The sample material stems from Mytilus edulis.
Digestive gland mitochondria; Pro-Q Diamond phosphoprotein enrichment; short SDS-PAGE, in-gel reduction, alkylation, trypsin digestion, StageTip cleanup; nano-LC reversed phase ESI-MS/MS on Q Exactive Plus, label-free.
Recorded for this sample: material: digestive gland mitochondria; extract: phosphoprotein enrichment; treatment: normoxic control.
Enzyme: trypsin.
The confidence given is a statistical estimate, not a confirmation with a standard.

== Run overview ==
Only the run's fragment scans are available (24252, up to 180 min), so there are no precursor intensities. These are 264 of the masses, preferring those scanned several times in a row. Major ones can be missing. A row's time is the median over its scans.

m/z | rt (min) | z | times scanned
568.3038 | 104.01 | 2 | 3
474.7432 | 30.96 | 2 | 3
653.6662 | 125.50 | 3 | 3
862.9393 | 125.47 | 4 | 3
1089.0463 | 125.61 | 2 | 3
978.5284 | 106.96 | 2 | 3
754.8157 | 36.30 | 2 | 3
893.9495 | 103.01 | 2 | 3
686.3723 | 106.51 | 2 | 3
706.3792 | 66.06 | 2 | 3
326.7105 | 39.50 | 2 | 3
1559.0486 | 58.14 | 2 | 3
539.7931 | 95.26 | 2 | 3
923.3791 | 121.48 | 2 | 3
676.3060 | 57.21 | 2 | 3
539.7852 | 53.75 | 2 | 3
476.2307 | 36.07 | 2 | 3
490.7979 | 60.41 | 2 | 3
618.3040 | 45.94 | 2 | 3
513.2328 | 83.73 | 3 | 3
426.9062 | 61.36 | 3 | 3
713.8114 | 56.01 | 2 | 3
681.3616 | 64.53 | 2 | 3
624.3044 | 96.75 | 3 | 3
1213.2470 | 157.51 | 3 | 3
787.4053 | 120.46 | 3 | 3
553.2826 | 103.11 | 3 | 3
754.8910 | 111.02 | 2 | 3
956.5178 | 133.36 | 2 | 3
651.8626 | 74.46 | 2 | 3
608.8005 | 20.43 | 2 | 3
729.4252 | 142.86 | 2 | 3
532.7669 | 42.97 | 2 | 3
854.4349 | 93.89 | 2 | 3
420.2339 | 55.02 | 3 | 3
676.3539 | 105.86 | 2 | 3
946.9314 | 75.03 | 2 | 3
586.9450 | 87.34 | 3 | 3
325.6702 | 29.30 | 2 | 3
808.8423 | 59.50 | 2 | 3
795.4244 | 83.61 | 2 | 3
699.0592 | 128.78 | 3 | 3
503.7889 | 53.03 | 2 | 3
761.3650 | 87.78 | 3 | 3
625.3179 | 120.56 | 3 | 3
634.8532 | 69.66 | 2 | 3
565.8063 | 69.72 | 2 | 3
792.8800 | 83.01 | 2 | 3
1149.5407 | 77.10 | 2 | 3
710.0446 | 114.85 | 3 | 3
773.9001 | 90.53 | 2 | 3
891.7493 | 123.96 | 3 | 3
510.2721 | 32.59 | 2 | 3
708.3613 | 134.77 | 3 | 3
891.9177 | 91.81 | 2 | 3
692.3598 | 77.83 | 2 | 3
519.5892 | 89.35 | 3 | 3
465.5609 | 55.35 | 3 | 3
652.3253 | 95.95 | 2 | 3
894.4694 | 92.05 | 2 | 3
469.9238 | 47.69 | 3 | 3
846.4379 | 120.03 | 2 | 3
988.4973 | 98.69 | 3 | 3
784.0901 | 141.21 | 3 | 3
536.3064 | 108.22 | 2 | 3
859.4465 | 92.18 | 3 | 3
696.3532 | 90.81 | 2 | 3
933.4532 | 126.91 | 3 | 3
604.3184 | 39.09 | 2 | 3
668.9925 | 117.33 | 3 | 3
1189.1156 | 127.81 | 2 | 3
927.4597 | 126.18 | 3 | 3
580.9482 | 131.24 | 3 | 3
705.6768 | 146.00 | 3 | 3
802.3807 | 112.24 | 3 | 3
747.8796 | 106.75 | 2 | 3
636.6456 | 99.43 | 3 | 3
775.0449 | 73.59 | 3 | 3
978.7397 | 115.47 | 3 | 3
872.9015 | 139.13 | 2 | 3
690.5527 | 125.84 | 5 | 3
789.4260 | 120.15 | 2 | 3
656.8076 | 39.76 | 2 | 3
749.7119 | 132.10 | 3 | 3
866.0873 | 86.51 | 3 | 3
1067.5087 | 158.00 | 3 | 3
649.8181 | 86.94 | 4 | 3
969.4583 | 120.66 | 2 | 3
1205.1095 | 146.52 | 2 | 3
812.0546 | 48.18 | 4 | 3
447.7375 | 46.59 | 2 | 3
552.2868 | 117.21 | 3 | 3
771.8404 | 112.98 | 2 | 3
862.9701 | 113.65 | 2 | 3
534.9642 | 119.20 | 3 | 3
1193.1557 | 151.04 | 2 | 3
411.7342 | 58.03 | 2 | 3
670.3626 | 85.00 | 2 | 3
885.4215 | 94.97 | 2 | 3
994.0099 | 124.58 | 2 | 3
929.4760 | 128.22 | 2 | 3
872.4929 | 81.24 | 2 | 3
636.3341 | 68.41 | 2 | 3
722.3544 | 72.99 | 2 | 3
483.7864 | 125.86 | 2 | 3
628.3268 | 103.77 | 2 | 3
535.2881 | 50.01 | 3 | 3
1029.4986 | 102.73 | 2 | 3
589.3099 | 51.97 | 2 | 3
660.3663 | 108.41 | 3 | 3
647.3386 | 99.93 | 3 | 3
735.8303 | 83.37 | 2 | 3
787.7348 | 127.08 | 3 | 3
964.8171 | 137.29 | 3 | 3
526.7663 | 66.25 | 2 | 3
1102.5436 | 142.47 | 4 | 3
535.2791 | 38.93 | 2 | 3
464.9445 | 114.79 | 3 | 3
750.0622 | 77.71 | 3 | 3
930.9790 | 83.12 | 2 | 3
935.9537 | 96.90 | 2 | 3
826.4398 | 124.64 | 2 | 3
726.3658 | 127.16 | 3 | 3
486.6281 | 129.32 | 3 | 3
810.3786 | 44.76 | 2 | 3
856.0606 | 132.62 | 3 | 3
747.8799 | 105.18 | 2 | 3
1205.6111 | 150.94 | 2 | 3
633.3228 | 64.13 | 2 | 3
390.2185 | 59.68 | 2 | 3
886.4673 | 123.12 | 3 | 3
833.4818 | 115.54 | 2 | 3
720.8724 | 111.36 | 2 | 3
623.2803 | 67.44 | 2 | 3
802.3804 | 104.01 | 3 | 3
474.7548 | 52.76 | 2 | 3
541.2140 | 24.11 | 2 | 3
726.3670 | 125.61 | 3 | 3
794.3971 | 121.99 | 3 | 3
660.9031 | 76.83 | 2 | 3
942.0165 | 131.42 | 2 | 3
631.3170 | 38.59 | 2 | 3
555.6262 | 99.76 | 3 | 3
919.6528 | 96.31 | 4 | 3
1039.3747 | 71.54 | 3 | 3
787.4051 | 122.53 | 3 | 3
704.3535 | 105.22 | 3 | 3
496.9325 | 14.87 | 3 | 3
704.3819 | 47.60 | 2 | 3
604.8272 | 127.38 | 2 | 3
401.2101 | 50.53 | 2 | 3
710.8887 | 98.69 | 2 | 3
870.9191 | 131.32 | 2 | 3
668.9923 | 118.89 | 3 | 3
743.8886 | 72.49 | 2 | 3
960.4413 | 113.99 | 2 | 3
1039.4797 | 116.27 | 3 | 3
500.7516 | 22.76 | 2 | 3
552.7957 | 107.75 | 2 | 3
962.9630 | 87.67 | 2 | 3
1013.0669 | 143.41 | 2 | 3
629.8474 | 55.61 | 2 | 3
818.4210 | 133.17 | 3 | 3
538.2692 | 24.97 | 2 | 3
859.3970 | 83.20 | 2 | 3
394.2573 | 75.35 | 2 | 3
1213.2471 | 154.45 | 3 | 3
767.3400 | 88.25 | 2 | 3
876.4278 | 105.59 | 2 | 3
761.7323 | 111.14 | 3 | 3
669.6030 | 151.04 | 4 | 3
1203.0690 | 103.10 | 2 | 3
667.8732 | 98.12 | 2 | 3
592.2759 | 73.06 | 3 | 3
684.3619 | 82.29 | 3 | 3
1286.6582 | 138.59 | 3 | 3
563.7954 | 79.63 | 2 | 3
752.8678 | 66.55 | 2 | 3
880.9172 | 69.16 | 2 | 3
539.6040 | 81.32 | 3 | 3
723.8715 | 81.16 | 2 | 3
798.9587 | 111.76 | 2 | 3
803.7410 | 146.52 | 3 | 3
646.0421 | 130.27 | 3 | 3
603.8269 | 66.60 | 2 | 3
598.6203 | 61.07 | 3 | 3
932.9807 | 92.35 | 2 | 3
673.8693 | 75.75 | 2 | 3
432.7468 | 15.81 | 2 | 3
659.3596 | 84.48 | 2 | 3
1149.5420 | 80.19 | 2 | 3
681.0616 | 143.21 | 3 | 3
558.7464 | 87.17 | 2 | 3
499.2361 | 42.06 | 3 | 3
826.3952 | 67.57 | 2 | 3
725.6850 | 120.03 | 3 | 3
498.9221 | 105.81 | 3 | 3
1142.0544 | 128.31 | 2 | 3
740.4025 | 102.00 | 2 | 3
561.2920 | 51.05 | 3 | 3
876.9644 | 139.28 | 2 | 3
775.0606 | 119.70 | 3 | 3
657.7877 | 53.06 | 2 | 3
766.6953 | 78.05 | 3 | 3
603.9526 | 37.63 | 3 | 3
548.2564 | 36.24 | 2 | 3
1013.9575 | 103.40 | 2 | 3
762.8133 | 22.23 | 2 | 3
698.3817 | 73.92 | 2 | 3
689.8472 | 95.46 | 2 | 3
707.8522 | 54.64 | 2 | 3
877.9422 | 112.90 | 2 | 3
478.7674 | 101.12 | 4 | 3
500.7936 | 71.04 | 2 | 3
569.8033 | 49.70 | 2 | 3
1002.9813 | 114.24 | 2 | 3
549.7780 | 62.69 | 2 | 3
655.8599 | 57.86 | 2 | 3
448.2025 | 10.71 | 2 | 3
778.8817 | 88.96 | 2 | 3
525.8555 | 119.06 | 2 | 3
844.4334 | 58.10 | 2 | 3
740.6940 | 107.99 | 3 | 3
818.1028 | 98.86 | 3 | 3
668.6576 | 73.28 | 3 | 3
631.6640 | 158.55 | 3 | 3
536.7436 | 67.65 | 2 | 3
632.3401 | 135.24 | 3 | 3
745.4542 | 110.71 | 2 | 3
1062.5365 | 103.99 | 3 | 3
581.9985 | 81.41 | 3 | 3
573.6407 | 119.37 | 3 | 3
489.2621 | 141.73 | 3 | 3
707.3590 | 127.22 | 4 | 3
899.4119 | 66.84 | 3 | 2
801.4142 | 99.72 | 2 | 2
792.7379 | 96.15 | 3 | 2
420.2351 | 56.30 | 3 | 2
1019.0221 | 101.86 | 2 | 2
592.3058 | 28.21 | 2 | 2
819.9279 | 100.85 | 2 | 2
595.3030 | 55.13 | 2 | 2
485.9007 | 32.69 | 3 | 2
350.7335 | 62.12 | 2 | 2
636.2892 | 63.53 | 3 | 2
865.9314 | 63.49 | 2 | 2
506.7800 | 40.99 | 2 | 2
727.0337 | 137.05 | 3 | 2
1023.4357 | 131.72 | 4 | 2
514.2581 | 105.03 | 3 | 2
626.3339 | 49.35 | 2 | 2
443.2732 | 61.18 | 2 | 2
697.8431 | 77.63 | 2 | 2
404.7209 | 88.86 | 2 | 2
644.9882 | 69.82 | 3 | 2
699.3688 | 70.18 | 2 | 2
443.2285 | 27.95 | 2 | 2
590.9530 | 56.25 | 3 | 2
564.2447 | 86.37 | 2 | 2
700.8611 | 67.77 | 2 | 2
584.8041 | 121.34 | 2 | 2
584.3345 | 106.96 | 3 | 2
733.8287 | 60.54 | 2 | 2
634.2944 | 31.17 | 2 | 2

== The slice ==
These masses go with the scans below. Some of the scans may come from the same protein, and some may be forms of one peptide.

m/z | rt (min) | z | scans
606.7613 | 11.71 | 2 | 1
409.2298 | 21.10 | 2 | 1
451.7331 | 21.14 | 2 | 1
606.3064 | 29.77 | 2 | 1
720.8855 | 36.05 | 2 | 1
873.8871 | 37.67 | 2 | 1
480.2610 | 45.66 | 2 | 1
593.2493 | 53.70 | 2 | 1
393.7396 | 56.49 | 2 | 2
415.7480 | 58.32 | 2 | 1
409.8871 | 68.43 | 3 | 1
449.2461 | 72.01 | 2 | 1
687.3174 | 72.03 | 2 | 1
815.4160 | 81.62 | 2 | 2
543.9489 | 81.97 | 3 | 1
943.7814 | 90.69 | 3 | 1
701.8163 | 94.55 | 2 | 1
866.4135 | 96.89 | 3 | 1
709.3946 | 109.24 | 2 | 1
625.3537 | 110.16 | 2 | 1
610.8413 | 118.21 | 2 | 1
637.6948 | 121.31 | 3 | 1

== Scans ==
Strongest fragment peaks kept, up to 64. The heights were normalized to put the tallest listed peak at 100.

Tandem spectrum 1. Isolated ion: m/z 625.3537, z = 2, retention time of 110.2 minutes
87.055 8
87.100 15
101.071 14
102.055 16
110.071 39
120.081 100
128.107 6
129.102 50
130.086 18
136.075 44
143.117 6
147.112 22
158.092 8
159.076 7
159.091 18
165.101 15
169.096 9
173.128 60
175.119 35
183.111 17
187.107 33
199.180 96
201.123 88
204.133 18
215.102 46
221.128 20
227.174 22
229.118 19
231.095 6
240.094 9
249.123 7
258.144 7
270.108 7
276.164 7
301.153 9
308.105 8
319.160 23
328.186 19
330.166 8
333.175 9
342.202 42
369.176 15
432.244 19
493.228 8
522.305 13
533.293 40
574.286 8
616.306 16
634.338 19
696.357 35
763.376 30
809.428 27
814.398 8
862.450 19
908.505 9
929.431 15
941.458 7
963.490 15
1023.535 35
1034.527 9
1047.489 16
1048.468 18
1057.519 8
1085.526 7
First choice: LIDVIYTLDGK (confidence 99%)
Fragment matches: 129.10 is y1-H2O, 130.09 is y1-NH3, 136.08 is immonium Y, 147.11 is y1, 187.11 is y2-NH3, 199.18 is a2, 204.13 is y2, 227.17 is b2, 258.14 is y5-H2O^2, 301.15 is y3-H2O, 319.16 is y3, 328.19 is int(IDV), 330.17 is int(TLD), 342.20 is b3, 432.24 is y4, 493.23 is int(YTLD), 533.29 is y5, 696.36 is y6, 908.51 is y8, 1023.54 is y9
Apparently also in the isolation window: VDATVETSLGEK (2+, m/z 624.82): 215.10 is b2, 333.18 is y3, 634.34 is y6, 763.38 is y7, 862.45 is y8, 963.49 is y9, 1034.53 is y10

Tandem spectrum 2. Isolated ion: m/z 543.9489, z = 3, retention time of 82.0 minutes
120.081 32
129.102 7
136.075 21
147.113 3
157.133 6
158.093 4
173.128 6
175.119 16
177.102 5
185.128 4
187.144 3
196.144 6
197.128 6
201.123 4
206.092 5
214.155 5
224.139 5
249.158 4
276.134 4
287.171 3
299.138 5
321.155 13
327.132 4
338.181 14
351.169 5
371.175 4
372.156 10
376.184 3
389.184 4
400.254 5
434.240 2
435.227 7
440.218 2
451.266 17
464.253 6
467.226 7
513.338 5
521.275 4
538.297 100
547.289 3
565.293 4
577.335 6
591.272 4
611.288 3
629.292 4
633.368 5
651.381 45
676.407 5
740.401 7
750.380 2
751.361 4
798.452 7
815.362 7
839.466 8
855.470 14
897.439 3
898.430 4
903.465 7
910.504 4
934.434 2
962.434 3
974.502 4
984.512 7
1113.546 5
First choice: QLM(ox)KEEGFLSLYR (confidence 99%)
Fragment matches: 120.08 is immonium F, 136.08 is immonium Y, 158.09 is y1-NH3, 173.13 is int(LS-CO), 175.12 is y1, 201.12 is int(LS), 214.16 is a2, 224.14 is b2-H2O, 276.13 is int(M(ox)K), 321.16 is y2-NH3, 338.18 is y2, 371.18 is b3-H2O, 372.16 is b3-NH3, 389.18 is b3, 434.24 is y3-NH3, 451.27 is y3, 521.28 is y4-NH3, 538.30 is y4, 629.29 is b5-NH3, 633.37 is y5-H2O, 651.38 is y5, 798.45 is y6, 815.36 is b7-NH3, 855.47 is y7, 962.43 is b8-NH3, 984.51 is y8, 1113.55 is y9

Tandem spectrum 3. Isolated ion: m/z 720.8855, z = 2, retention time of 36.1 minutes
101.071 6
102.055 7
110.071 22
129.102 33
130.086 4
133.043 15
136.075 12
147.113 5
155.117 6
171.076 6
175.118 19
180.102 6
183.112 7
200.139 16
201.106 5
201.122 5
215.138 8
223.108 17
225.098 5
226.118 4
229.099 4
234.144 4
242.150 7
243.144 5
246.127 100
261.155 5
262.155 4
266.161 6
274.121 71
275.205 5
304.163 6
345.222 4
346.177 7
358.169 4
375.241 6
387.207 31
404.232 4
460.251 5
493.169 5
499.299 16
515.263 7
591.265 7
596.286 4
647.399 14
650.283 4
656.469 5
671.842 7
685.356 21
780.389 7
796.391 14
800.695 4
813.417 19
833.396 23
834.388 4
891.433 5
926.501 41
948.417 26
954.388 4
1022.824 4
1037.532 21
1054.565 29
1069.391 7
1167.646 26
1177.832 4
First choice: C(cam)LLQIQADSHKK (confidence 99%)
Fragment matches: 101.07 is immonium Q, 110.07 is immonium H, 129.10 is y1-H2O, 130.09 is y1-NH3, 133.04 is a1, 147.11 is y1, 225.10 is int(SH), 242.15 is int(LQ), 246.13 is a2, 266.16 is int(HK), 274.12 is b2, 275.21 is y2, 387.21 is b3, 499.30 is y4, 515.26 is b4, 685.36 is y6, 796.39 is y7-NH3, 813.42 is y7, 926.50 is y8, 1037.53 is y9-NH3, 1054.57 is y9, 1167.65 is y10

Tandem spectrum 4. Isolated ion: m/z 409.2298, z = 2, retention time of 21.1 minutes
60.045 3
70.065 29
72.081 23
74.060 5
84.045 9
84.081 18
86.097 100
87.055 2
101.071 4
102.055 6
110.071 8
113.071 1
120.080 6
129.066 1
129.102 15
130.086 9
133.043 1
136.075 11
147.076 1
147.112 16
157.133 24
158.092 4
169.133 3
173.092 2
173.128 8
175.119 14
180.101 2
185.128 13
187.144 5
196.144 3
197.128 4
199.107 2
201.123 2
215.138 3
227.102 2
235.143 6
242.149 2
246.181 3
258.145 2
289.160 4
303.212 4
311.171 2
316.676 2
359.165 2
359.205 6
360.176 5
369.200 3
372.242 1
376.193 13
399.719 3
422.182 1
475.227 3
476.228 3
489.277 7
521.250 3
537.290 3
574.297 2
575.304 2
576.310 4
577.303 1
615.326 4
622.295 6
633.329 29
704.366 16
First choice: LAGSISGGR (confidence 99%)
Fragment matches: 60.05 is immonium S, 86.10 is immonium L/I, 101.07 is int(AG-CO), 129.07 is int(AG), 157.13 is a2, 158.09 is y1-NH3, 173.13 is int(SI-CO), 175.12 is y1, 185.13 is b2, 201.12 is int(SI), 242.15 is b3, 258.15 is int(GSI), 289.16 is y3, 311.17 is b4-H2O, 359.17 is y4-NH3, 376.19 is y4, 489.28 is y5, 576.31 is y6, 633.33 is y7, 704.37 is y8

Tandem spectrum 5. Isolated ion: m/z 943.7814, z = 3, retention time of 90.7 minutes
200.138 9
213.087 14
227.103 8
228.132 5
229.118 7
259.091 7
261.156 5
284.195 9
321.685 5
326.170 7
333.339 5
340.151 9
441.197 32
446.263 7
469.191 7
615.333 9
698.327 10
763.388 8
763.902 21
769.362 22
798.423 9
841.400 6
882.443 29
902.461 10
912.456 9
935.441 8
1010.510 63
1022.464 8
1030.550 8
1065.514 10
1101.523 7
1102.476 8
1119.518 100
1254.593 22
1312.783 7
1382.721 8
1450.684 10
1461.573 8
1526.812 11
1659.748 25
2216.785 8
First choice: SVIHSC(pam)ALQPDLDM(ox)LPSGDSTEIGEK (confidence 35%)
Fragment matches: 213.09 is int(PD), 229.12 is int(DL), 326.17 is int(PDL), 441.20 is int(PDLD), 446.26 is y4, 698.33 is b6, 763.39 is y7, 769.36 is b7, 882.44 is b8, 935.44 is y9, 1010.51 is b9, 1022.46 is y10, 1101.52 is y11-H2O, 1102.48 is y11-NH3, 1119.52 is y11, 1450.68 is b13

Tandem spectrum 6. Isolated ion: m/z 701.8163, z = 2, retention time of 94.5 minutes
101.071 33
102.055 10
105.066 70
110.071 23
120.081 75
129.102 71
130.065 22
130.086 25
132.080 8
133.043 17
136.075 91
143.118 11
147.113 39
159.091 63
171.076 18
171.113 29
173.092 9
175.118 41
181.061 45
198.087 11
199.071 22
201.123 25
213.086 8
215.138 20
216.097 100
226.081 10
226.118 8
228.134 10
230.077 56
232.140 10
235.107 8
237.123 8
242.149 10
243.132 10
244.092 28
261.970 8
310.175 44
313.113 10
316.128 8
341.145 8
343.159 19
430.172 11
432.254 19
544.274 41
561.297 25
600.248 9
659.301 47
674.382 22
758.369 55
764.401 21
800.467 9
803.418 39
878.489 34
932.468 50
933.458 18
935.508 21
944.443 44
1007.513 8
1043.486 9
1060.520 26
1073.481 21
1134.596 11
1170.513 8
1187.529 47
First choice: SQNEWVDSFYK (confidence 99%)
Fragment matches: 101.07 is immonium Q, 102.06 is immonium E, 120.08 is immonium F, 129.10 is y1-H2O, 130.09 is y1-NH3, 136.08 is immonium Y, 147.11 is y1, 159.09 is immonium W, 198.09 is b2-H2O, 199.07 is b2-NH3, 216.10 is b2, 226.08 is int(NE-H2O), 235.11 is int(SF), 244.09 is int(NE), 310.18 is y2, 313.11 is b3-NH3, 316.13 is int(EW), 430.17 is int(NEW), 544.27 is y4, 659.30 is y5, 758.37 is y6, 944.44 is y7, 1073.48 is y8, 1170.51 is y9-NH3, 1187.53 is y9

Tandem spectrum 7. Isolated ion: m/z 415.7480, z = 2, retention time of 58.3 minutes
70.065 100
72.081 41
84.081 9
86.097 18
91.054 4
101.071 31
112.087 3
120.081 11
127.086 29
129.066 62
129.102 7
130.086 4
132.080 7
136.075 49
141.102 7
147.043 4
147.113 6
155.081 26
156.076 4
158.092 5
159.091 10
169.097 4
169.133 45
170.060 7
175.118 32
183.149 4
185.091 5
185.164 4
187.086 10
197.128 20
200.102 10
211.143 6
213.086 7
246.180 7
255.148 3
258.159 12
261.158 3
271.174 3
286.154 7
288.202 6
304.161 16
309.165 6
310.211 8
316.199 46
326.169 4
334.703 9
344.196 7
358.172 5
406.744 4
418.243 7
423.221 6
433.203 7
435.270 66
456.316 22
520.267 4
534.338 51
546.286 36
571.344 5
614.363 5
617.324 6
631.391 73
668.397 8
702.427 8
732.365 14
First choice: GAAPVFLR (confidence 99%)
Fragment matches: 70.07 is immonium P, 72.08 is immonium V, 86.10 is immonium L/I, 101.07 is a2, 112.09 is immonium R-NH3, 120.08 is immonium F, 129.07 is b2, 141.10 is int(AP-CO), 158.09 is y1-NH3, 169.10 is int(AP), 169.13 is int(PV-CO), 175.12 is y1, 197.13 is int(PV), 200.10 is b3, 261.16 is int(FL), 271.17 is y2-NH3, 288.20 is y2, 316.20 is y5^2, 344.20 is int(PVF), 406.74 is precursor-H2O^2, 418.24 is y3-NH3, 435.27 is y3, 534.34 is y4, 614.36 is y5-NH3, 631.39 is y5, 702.43 is y6

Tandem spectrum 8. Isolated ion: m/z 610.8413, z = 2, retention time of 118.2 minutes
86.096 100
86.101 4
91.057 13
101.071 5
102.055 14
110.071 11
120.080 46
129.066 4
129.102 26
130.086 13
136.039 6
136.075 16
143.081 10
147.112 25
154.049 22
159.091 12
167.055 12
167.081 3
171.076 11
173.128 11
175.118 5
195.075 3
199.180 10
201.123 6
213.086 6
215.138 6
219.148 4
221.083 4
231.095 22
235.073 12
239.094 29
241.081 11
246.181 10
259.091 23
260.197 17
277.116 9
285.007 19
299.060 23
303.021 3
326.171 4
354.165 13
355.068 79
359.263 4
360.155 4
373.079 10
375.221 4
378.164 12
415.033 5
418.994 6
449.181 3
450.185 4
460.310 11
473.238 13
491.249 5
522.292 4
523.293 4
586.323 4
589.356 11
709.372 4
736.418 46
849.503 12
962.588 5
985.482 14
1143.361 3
First choice: EELIFETLVK (confidence 99%)
Fragment matches: 86.10 is immonium L/I, 102.06 is a1, 120.08 is immonium F, 129.10 is y1-H2O, 130.09 is y1-NH3, 147.11 is y1, 215.14 is int(TL), 231.10 is a2, 241.08 is b2-H2O, 246.18 is y2, 259.09 is b2, 277.12 is int(FE), 354.17 is b3-H2O, 359.26 is y3, 360.16 is int(FET-H2O), 378.16 is int(FET), 460.31 is y4, 491.25 is int(IFET), 589.36 is y5, 736.42 is y6, 849.50 is y7, 962.59 is y8

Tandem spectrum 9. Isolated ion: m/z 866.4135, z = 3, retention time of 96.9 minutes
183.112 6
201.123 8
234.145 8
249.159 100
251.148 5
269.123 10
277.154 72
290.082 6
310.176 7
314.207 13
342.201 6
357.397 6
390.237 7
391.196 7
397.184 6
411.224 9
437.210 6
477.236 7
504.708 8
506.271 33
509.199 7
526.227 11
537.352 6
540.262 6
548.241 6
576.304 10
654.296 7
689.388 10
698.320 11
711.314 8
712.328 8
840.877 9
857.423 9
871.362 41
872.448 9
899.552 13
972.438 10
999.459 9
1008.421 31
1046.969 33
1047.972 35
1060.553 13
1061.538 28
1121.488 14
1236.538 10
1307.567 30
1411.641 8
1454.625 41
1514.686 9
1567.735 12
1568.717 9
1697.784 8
First choice: IYLNPGNQELFADIHC(cam)NGETYK at M+1 (confidence 98%)
Fragment matches: 249.16 is a2, 251.15 is int(IH), 269.12 is int(NPG), 277.15 is b2, 310.18 is y2, 390.24 is b3, 391.20 is int(YLN), 397.18 is int(PGNQ), 411.22 is y3, 504.71 is y8^2, 526.23 is int(PGNQE), 540.26 is y4, 654.30 is y11^2, 871.36 is y7, 1008.42 is y8, 1046.97 is y18^2, 1121.49 is y9, 1236.54 is y10, 1307.57 is y11, 1454.63 is y12, 1567.74 is y13

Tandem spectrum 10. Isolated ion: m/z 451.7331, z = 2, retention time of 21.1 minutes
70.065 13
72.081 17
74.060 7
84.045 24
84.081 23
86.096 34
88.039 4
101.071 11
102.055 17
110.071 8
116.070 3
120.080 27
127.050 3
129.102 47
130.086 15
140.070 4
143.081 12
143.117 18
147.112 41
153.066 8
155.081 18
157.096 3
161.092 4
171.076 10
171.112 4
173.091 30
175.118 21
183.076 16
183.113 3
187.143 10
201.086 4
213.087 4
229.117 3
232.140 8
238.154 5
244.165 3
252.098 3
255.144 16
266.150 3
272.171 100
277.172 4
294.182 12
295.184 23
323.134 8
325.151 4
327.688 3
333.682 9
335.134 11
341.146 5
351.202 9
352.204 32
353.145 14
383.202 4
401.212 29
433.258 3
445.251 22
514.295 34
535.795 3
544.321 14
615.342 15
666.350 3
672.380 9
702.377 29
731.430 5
First choice: EASTIEPR (confidence 99%)
Fragment matches: 70.07 is immonium P, 74.06 is immonium T, 84.05 is immonium E-H2O, 86.10 is immonium L/I, 102.06 is a1, 173.09 is a2, 175.12 is y1, 183.08 is b2-H2O, 201.09 is b2, 255.14 is y2-NH3, 272.17 is y2, 383.20 is y3-H2O, 401.21 is y3, 514.30 is y4, 615.34 is y5, 702.38 is y6

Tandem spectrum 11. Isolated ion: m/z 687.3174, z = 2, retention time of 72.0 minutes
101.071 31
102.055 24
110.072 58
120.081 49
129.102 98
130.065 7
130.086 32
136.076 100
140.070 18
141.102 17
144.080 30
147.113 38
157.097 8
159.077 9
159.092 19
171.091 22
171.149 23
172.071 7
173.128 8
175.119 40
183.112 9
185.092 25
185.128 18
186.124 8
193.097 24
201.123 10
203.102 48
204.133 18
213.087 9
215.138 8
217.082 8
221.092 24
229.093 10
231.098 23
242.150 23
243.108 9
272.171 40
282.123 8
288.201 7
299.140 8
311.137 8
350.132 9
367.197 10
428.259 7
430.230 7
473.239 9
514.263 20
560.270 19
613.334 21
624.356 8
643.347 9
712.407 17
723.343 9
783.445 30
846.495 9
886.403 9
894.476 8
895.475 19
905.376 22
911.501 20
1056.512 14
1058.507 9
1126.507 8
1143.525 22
First choice: TESGLYYSYYK (confidence 99%)
Fragment matches: 102.06 is immonium E, 129.10 is y1-H2O, 130.09 is y1-NH3, 136.08 is immonium Y, 147.11 is y1, 203.10 is a2, 213.09 is b2-H2O, 231.10 is b2, 473.24 is y3, 560.27 is y4, 723.34 is y5, 886.40 is y6, 1056.51 is y8, 1126.51 is y9-NH3, 1143.53 is y9

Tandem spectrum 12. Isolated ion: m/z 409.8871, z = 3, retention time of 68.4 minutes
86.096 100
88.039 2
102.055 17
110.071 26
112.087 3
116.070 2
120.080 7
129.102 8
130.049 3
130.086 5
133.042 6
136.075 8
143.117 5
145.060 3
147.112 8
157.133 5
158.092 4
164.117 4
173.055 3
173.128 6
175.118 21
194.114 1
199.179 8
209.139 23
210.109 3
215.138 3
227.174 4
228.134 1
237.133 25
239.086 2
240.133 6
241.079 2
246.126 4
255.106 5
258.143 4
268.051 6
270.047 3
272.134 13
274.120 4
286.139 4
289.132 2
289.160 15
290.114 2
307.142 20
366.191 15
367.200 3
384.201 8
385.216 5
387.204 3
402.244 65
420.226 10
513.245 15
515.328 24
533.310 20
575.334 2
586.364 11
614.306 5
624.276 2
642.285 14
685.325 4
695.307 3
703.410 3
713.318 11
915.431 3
First choice: HVFEEAILNR (confidence 99%)
Fragment matches: 86.10 is immonium L/I, 102.06 is immonium E, 110.07 is immonium H, 112.09 is immonium R-NH3, 120.08 is immonium F, 158.09 is y1-NH3, 175.12 is y1, 199.18 is int(IL-CO), 209.14 is a2, 227.17 is int(IL), 228.13 is int(LN), 237.13 is b2, 272.13 is y2-NH3, 289.16 is y2, 366.19 is b3-H2O, 384.20 is b3, 385.22 is y3-NH3, 402.24 is y3, 513.25 is b4, 515.33 is y4, 586.36 is y5, 624.28 is b5-H2O, 642.29 is b5, 685.33 is a6, 695.31 is b6-H2O, 713.32 is b6

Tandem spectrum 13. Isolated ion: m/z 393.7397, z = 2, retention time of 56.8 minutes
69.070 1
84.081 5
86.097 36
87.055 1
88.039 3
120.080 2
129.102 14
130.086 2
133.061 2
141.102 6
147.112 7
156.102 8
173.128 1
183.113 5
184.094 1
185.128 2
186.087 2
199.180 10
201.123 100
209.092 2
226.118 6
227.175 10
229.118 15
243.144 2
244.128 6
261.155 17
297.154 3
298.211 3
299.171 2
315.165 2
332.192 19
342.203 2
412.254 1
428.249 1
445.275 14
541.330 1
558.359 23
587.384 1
First choice: not identified

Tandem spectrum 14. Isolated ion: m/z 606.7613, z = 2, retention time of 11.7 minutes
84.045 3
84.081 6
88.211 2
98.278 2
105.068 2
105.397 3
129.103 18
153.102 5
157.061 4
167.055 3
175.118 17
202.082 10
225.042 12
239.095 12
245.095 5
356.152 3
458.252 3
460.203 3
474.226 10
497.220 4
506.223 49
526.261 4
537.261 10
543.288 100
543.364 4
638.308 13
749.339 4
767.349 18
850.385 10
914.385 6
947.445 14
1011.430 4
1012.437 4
First choice: SNPM(ox)ETSTSSR (confidence 99%)
Fragment matches: 84.05 is immonium E-H2O, 175.12 is y1, 202.08 is b2, 474.23 is y9-CH4SO^2, 497.22 is y9-H2O^2, 506.22 is y9^2, 537.26 is y5, 638.31 is y6, 749.34 is y7-H2O, 767.35 is y7, 850.39 is y8-CH4SO, 914.39 is y8, 947.45 is y9-CH4SO, 1011.43 is y9, 1012.44 is y9 13C

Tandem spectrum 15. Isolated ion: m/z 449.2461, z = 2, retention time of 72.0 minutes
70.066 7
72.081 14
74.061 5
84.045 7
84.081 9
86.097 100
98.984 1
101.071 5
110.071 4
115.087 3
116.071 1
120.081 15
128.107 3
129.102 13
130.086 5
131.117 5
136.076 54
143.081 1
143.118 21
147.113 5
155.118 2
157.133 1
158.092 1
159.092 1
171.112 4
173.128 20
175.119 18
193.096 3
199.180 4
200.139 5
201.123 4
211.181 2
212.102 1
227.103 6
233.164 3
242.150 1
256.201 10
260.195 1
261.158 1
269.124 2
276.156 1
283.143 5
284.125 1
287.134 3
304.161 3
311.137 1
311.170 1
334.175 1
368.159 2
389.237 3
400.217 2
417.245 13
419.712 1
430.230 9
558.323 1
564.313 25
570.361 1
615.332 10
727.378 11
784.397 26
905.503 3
First choice: LGYFIER (confidence 99%)
Fragment matches: 84.05 is immonium E-H2O, 86.10 is immonium L/I, 120.08 is immonium F, 136.08 is immonium Y, 143.12 is a2, 158.09 is y1-NH3, 171.11 is b2, 175.12 is y1, 233.16 is int(FI-CO), 261.16 is int(FI), 283.14 is int(YF-CO), 287.13 is y2-NH3, 304.16 is y2, 311.14 is int(YF), 334.18 is b3, 368.16 is int(GYF), 400.22 is y3-NH3, 417.25 is y3, 564.31 is y4, 727.38 is y5, 784.40 is y6

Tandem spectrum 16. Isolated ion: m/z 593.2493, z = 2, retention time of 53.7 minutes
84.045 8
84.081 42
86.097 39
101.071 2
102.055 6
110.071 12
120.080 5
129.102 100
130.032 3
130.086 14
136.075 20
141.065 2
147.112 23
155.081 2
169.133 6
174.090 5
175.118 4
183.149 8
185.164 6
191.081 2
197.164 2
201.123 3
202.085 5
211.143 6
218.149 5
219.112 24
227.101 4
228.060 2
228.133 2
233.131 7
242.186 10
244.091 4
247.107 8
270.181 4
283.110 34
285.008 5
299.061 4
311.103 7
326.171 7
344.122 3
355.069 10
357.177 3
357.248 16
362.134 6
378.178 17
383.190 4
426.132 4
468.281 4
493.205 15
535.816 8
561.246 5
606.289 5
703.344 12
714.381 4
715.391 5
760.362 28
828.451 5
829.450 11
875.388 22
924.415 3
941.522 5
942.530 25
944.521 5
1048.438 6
First choice: M(ox)YDGPLDC(cam)AK (confidence 99%)
Fragment matches: 84.08 is immonium K-NH3, 86.10 is immonium L/I, 129.10 is y1-H2O, 130.09 is y1-NH3, 136.08 is immonium Y, 147.11 is y1, 201.12 is y2-NH3, 218.15 is y2, 247.11 is b2-CH4SO, 283.11 is a2, 311.10 is b2, 326.17 is int(PLD), 362.13 is b3-CH4SO, 378.18 is y3, 383.19 is int(DGPL), 426.13 is b3, 493.21 is y4, 561.25 is precursor-CH4SO^2, 606.29 is y5, 703.34 is y6, 760.36 is y7, 875.39 is y8

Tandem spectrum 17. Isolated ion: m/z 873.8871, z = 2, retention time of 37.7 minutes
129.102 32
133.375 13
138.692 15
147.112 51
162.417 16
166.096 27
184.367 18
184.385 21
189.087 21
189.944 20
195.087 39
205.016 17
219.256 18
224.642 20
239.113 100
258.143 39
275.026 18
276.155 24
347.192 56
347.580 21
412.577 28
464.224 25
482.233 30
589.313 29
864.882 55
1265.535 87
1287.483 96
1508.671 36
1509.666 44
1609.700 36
First choice: HTSGVSTEDEDEIAEK (confidence 99%)
Fragment matches: 129.10 is y1-H2O, 147.11 is y1, 189.09 is int(TS), 239.11 is b2, 258.14 is y2-H2O, 276.16 is y2, 347.19 is y3, 464.22 is b5-H2O, 482.23 is b5, 589.31 is y5, 864.88 is precursor-H2O^2, 1265.54 is y11, 1287.48 is b12, 1609.70 is y15

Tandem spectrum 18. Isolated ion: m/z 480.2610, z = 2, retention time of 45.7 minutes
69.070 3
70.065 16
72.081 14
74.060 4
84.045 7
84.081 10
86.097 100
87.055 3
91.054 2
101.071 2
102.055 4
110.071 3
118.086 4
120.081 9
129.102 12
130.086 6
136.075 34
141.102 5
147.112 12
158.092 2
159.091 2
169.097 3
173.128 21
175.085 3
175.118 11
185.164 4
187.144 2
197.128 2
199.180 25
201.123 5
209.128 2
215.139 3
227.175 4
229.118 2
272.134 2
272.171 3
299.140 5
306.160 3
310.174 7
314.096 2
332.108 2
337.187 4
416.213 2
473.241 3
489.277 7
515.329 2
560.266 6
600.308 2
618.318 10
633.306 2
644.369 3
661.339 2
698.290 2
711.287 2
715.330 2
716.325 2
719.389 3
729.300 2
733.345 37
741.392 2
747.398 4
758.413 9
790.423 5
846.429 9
First choice: IIDESLNR (confidence 99%)
Fragment matches: 84.05 is immonium E-H2O, 86.10 is immonium L/I, 87.06 is immonium N, 102.06 is immonium E, 158.09 is y1-NH3, 173.13 is int(SL-CO), 175.12 is y1, 199.18 is a2, 201.12 is int(SL), 227.18 is b2, 229.12 is int(ID), 272.13 is y2-NH3, 314.10 is int(DES-H2O), 332.11 is int(DES), 489.28 is y4, 600.31 is y5-H2O, 618.32 is y5, 715.33 is y6-H2O, 716.33 is y6-NH3, 733.35 is y6, 846.43 is y7

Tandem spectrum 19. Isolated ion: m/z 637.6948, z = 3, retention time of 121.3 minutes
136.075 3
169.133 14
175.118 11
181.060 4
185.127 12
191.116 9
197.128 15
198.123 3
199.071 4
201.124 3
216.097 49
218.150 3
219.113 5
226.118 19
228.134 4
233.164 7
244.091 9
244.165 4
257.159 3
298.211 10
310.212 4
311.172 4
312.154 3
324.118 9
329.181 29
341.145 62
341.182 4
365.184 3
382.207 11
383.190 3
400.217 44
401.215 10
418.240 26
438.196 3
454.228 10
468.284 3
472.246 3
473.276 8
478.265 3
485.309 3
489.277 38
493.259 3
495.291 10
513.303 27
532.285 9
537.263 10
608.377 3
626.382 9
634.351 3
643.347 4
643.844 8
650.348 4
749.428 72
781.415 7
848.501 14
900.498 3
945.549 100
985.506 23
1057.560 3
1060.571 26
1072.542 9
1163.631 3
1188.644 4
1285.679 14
First choice: SQLAIIPQDPVLFAGSVR (confidence 99%)
Fragment matches: 169.13 is int(PV-CO), 175.12 is y1, 185.13 is int(LA), 191.12 is int(FA-CO), 197.13 is int(PV), 198.12 is int(PQ-CO), 199.07 is b2-NH3, 216.10 is b2, 219.11 is int(FA), 226.12 is int(PQ), 244.09 is int(QD), 257.16 is y2-NH3, 298.21 is int(LAI), 310.21 is int(PVL), 311.17 is b3-H2O, 312.15 is b3-NH3, 329.18 is b3, 341.15 is int(PQD), 382.21 is b4-H2O, 383.19 is b4-NH3, 400.22 is b4, 401.22 is y4-NH3, 418.24 is y4, 438.20 is int(PQDP), 454.23 is int(IPQD), 472.25 is y5-NH3, 473.28 is y9^2, 485.31 is a5, 489.28 is y5, 495.29 is b5-H2O, 513.30 is b5, 537.26 is int(PQDPV), 608.38 is b6-H2O, 626.38 is b6, 643.35 is y12^2, 650.35 is int(PQDPVL), 749.43 is y7, 848.50 is y8, 945.55 is y9, 1060.57 is y10, 1188.64 is y11, 1285.68 is y12

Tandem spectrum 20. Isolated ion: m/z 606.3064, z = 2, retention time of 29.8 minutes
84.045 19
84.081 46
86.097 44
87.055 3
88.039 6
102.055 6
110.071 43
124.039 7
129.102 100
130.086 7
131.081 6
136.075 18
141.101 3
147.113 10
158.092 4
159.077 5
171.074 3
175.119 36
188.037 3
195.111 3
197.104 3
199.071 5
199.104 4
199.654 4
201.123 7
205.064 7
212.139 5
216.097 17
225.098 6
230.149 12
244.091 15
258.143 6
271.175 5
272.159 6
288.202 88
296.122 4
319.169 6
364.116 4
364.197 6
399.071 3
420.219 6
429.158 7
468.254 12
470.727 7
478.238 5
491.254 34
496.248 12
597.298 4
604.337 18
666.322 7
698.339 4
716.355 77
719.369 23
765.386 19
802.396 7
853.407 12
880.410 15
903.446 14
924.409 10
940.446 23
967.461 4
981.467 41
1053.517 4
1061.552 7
First choice: SAISHPESDIR (confidence 99%)
Fragment matches: 84.05 is immonium E-H2O, 86.10 is immonium L/I, 88.04 is immonium D, 102.06 is immonium E, 110.07 is immonium H, 131.08 is a2, 158.09 is y1-NH3, 159.08 is b2, 175.12 is y1, 197.10 is int(SH-CO), 201.12 is int(IS), 225.10 is int(SH), 271.18 is y2-NH3, 272.16 is b3, 288.20 is y2, 429.16 is int(PESD), 468.25 is a5, 470.73 is y8^2, 478.24 is b5-H2O, 496.25 is b5, 597.30 is precursor-H2O^2, 698.34 is y6-H2O, 716.36 is y6, 853.41 is y7, 924.41 is b9, 940.45 is y8, 1053.52 is y9

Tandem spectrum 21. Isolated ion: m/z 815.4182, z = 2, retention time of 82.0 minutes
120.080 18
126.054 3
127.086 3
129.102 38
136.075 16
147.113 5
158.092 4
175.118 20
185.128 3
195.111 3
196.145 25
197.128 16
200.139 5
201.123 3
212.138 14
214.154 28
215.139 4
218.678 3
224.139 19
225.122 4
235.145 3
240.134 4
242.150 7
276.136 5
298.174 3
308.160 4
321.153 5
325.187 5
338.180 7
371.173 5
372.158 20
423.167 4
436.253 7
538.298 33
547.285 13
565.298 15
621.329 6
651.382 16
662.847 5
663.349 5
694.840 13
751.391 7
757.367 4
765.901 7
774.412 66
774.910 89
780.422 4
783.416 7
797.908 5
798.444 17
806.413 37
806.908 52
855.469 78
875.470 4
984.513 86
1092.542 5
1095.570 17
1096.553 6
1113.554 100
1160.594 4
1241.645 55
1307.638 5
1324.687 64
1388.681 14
Same neutral mass as scan 2, at another charge and at about the same time. Shared peaks include scan 2's y1, y2, y4, y5, y6, y7, y8 and y9.
First choice: QLM(ox)KEEGFLSLYR (confidence 99%)
Fragment matches: 120.08 is immonium F, 136.08 is immonium Y, 158.09 is y1-NH3, 175.12 is y1, 201.12 is int(LS), 214.15 is a2, 224.14 is b2-H2O, 225.12 is b2-NH3, 242.15 is b2, 276.14 is int(M(ox)K), 321.15 is y2-NH3, 325.19 is b3-CH4SO, 338.18 is y2, 371.17 is b3-H2O, 372.16 is b3-NH3, 538.30 is y4, 621.33 is y10^2, 651.38 is y5, 662.85 is y11-CH4SO^2, 663.35 is y11-CH4SO^2 13C, 694.84 is y11^2, 751.39 is y12^2, 783.42 is precursor-CH4SO^2, 798.44 is y6, 806.41 is precursor-H2O^2, 806.91 is precursor-NH3^2, 855.47 is y7, 984.51 is y8, 1092.54 is b9, 1113.55 is y9, 1241.65 is y10, 1324.69 is y11-CH4SO, 1388.68 is y11

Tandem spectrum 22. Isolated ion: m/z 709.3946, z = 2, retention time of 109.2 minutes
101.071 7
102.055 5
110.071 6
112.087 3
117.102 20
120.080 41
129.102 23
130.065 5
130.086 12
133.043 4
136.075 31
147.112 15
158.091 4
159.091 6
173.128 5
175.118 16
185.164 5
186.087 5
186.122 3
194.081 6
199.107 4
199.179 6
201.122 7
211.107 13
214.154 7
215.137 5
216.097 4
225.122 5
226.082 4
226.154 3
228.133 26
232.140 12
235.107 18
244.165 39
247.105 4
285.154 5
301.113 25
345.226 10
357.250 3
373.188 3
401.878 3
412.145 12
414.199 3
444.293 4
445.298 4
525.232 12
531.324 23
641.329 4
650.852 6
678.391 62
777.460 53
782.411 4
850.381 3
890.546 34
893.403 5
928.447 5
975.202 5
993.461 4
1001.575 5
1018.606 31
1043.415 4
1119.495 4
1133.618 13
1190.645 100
First choice: VQGDQLVFSVIGR (confidence 99%)
Fragment matches: 101.07 is immonium Q, 112.09 is immonium R-NH3, 120.08 is immonium F, 158.09 is y1-NH3, 175.12 is y1, 186.09 is int(QG), 211.11 is b2-NH3, 228.13 is b2, 232.14 is y2, 235.11 is int(FS), 285.15 is b3, 301.11 is int(QGD), 345.23 is y3, 414.20 is int(GDQL), 444.29 is y4, 531.32 is y5, 641.33 is b6, 650.85 is y12-H2O^2, 678.39 is y6, 777.46 is y7, 890.55 is y8, 1001.58 is y9-NH3, 1018.61 is y9, 1133.62 is y10, 1190.65 is y11

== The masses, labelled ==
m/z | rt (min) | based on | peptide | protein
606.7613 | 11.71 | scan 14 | SNPM(ox)ETSTSSR | BTB domain-containing protein (A0A8S3VSS4)
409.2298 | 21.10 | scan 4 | LAGSISGGR | UFL1 (A0A8S3UB82)
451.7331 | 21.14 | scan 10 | EASTIEPR | ABCC9 (A0A8S3VBW3)
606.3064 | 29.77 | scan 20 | SAISHPESDIR | CABIT domain-containing protein (A0A8S3V8K8)
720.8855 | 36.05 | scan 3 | C(cam)LLQIQADSHKK | SLC25A20_29 (A0A8S3RPJ2)
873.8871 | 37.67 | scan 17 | HTSGVSTEDEDEIAEK | ABCC9 (A0A8S3VBW3)
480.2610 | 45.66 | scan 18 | IIDESLNR | CABIT domain-containing protein (A0A8S3V8K8)
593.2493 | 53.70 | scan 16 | M(ox)YDGPLDC(cam)AK | SLC25A20_29 (A0A8S3RPJ2)
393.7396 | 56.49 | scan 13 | not assigned | -
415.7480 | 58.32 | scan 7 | GAAPVFLR | SLC25A20_29 (A0A8S3RPJ2)
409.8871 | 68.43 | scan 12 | HVFEEAILNR | ABCC9 (A0A8S3VBW3)
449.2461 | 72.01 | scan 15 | LGYFIER | BTB domain-containing protein (A0A8S3VSS4)
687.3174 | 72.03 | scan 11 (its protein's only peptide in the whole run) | TESGLYYSYYK | Probable C-mannosyltransferase DPY19L3 (A0A8S3VHM1) (rests on one peptide)
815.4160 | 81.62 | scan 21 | QLM(ox)KEEGFLSLYR | SLC25A20_29 (A0A8S3RPJ2)
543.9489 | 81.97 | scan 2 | QLM(ox)KEEGFLSLYR | SLC25A20_29 (A0A8S3RPJ2)
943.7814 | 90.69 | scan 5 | SVIHSC(pam)ALQPDLDM(ox)LPSGDSTEIGEK (only a guess) | ABCC9 (A0A8S3VBW3), if the peptide is right
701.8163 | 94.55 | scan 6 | SQNEWVDSFYK | UFL1 (A0A8S3UB82)
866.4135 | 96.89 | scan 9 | IYLNPGNQELFADIHC(cam)NGETYK at M+1 | CABIT domain-containing protein (A0A8S3V8K8)
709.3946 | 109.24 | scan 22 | VQGDQLVFSVIGR | CABIT domain-containing protein (A0A8S3V8K8)
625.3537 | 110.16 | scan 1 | LIDVIYTLDGK | UFL1 (A0A8S3UB82)
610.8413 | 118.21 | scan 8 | EELIFETLVK | BTB domain-containing protein (A0A8S3VSS4)
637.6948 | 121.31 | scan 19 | SQLAIIPQDPVLFAGSVR | ABCC9 (A0A8S3VBW3)

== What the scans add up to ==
- Scans 1, 4 and 6: 3 peptides of UFL1 (MEDL_50598, A0A8S3UB82). These scans cover residues 43-53, 229-237 and 251-261 of its 733 residues.
- Scans 2, 3, 7, 16 and 21: 4 peptides of SLC25A20_29 (MEDL_25541, A0A8S3RPJ2). These scans cover residues 133-154 and 252-272 of its 298 residues.
- Scans 8, 14 and 15: 3 peptides of BTB domain-containing protein (MEDL_69109, A0A8S3VSS4). These scans cover residues 203-212, 344-354 and 385-391 of its 549 residues.
- Scans 9, 18, 20 and 22: 4 peptides of CABIT domain-containing protein (MEDL_61815, A0A8S3V8K8). These scans cover residues 70-91, 209-216, 294-306 and 481-491 of its 557 residues.
- Scans 10, 12, 17 and 19: 4 peptides of ABCC9 (MEDL_63828, A0A8S3VBW3). These scans cover residues 668-683, 857-866, 924-931 and 1458-1475 of its 1622 residues. Scan 5 may belong here too.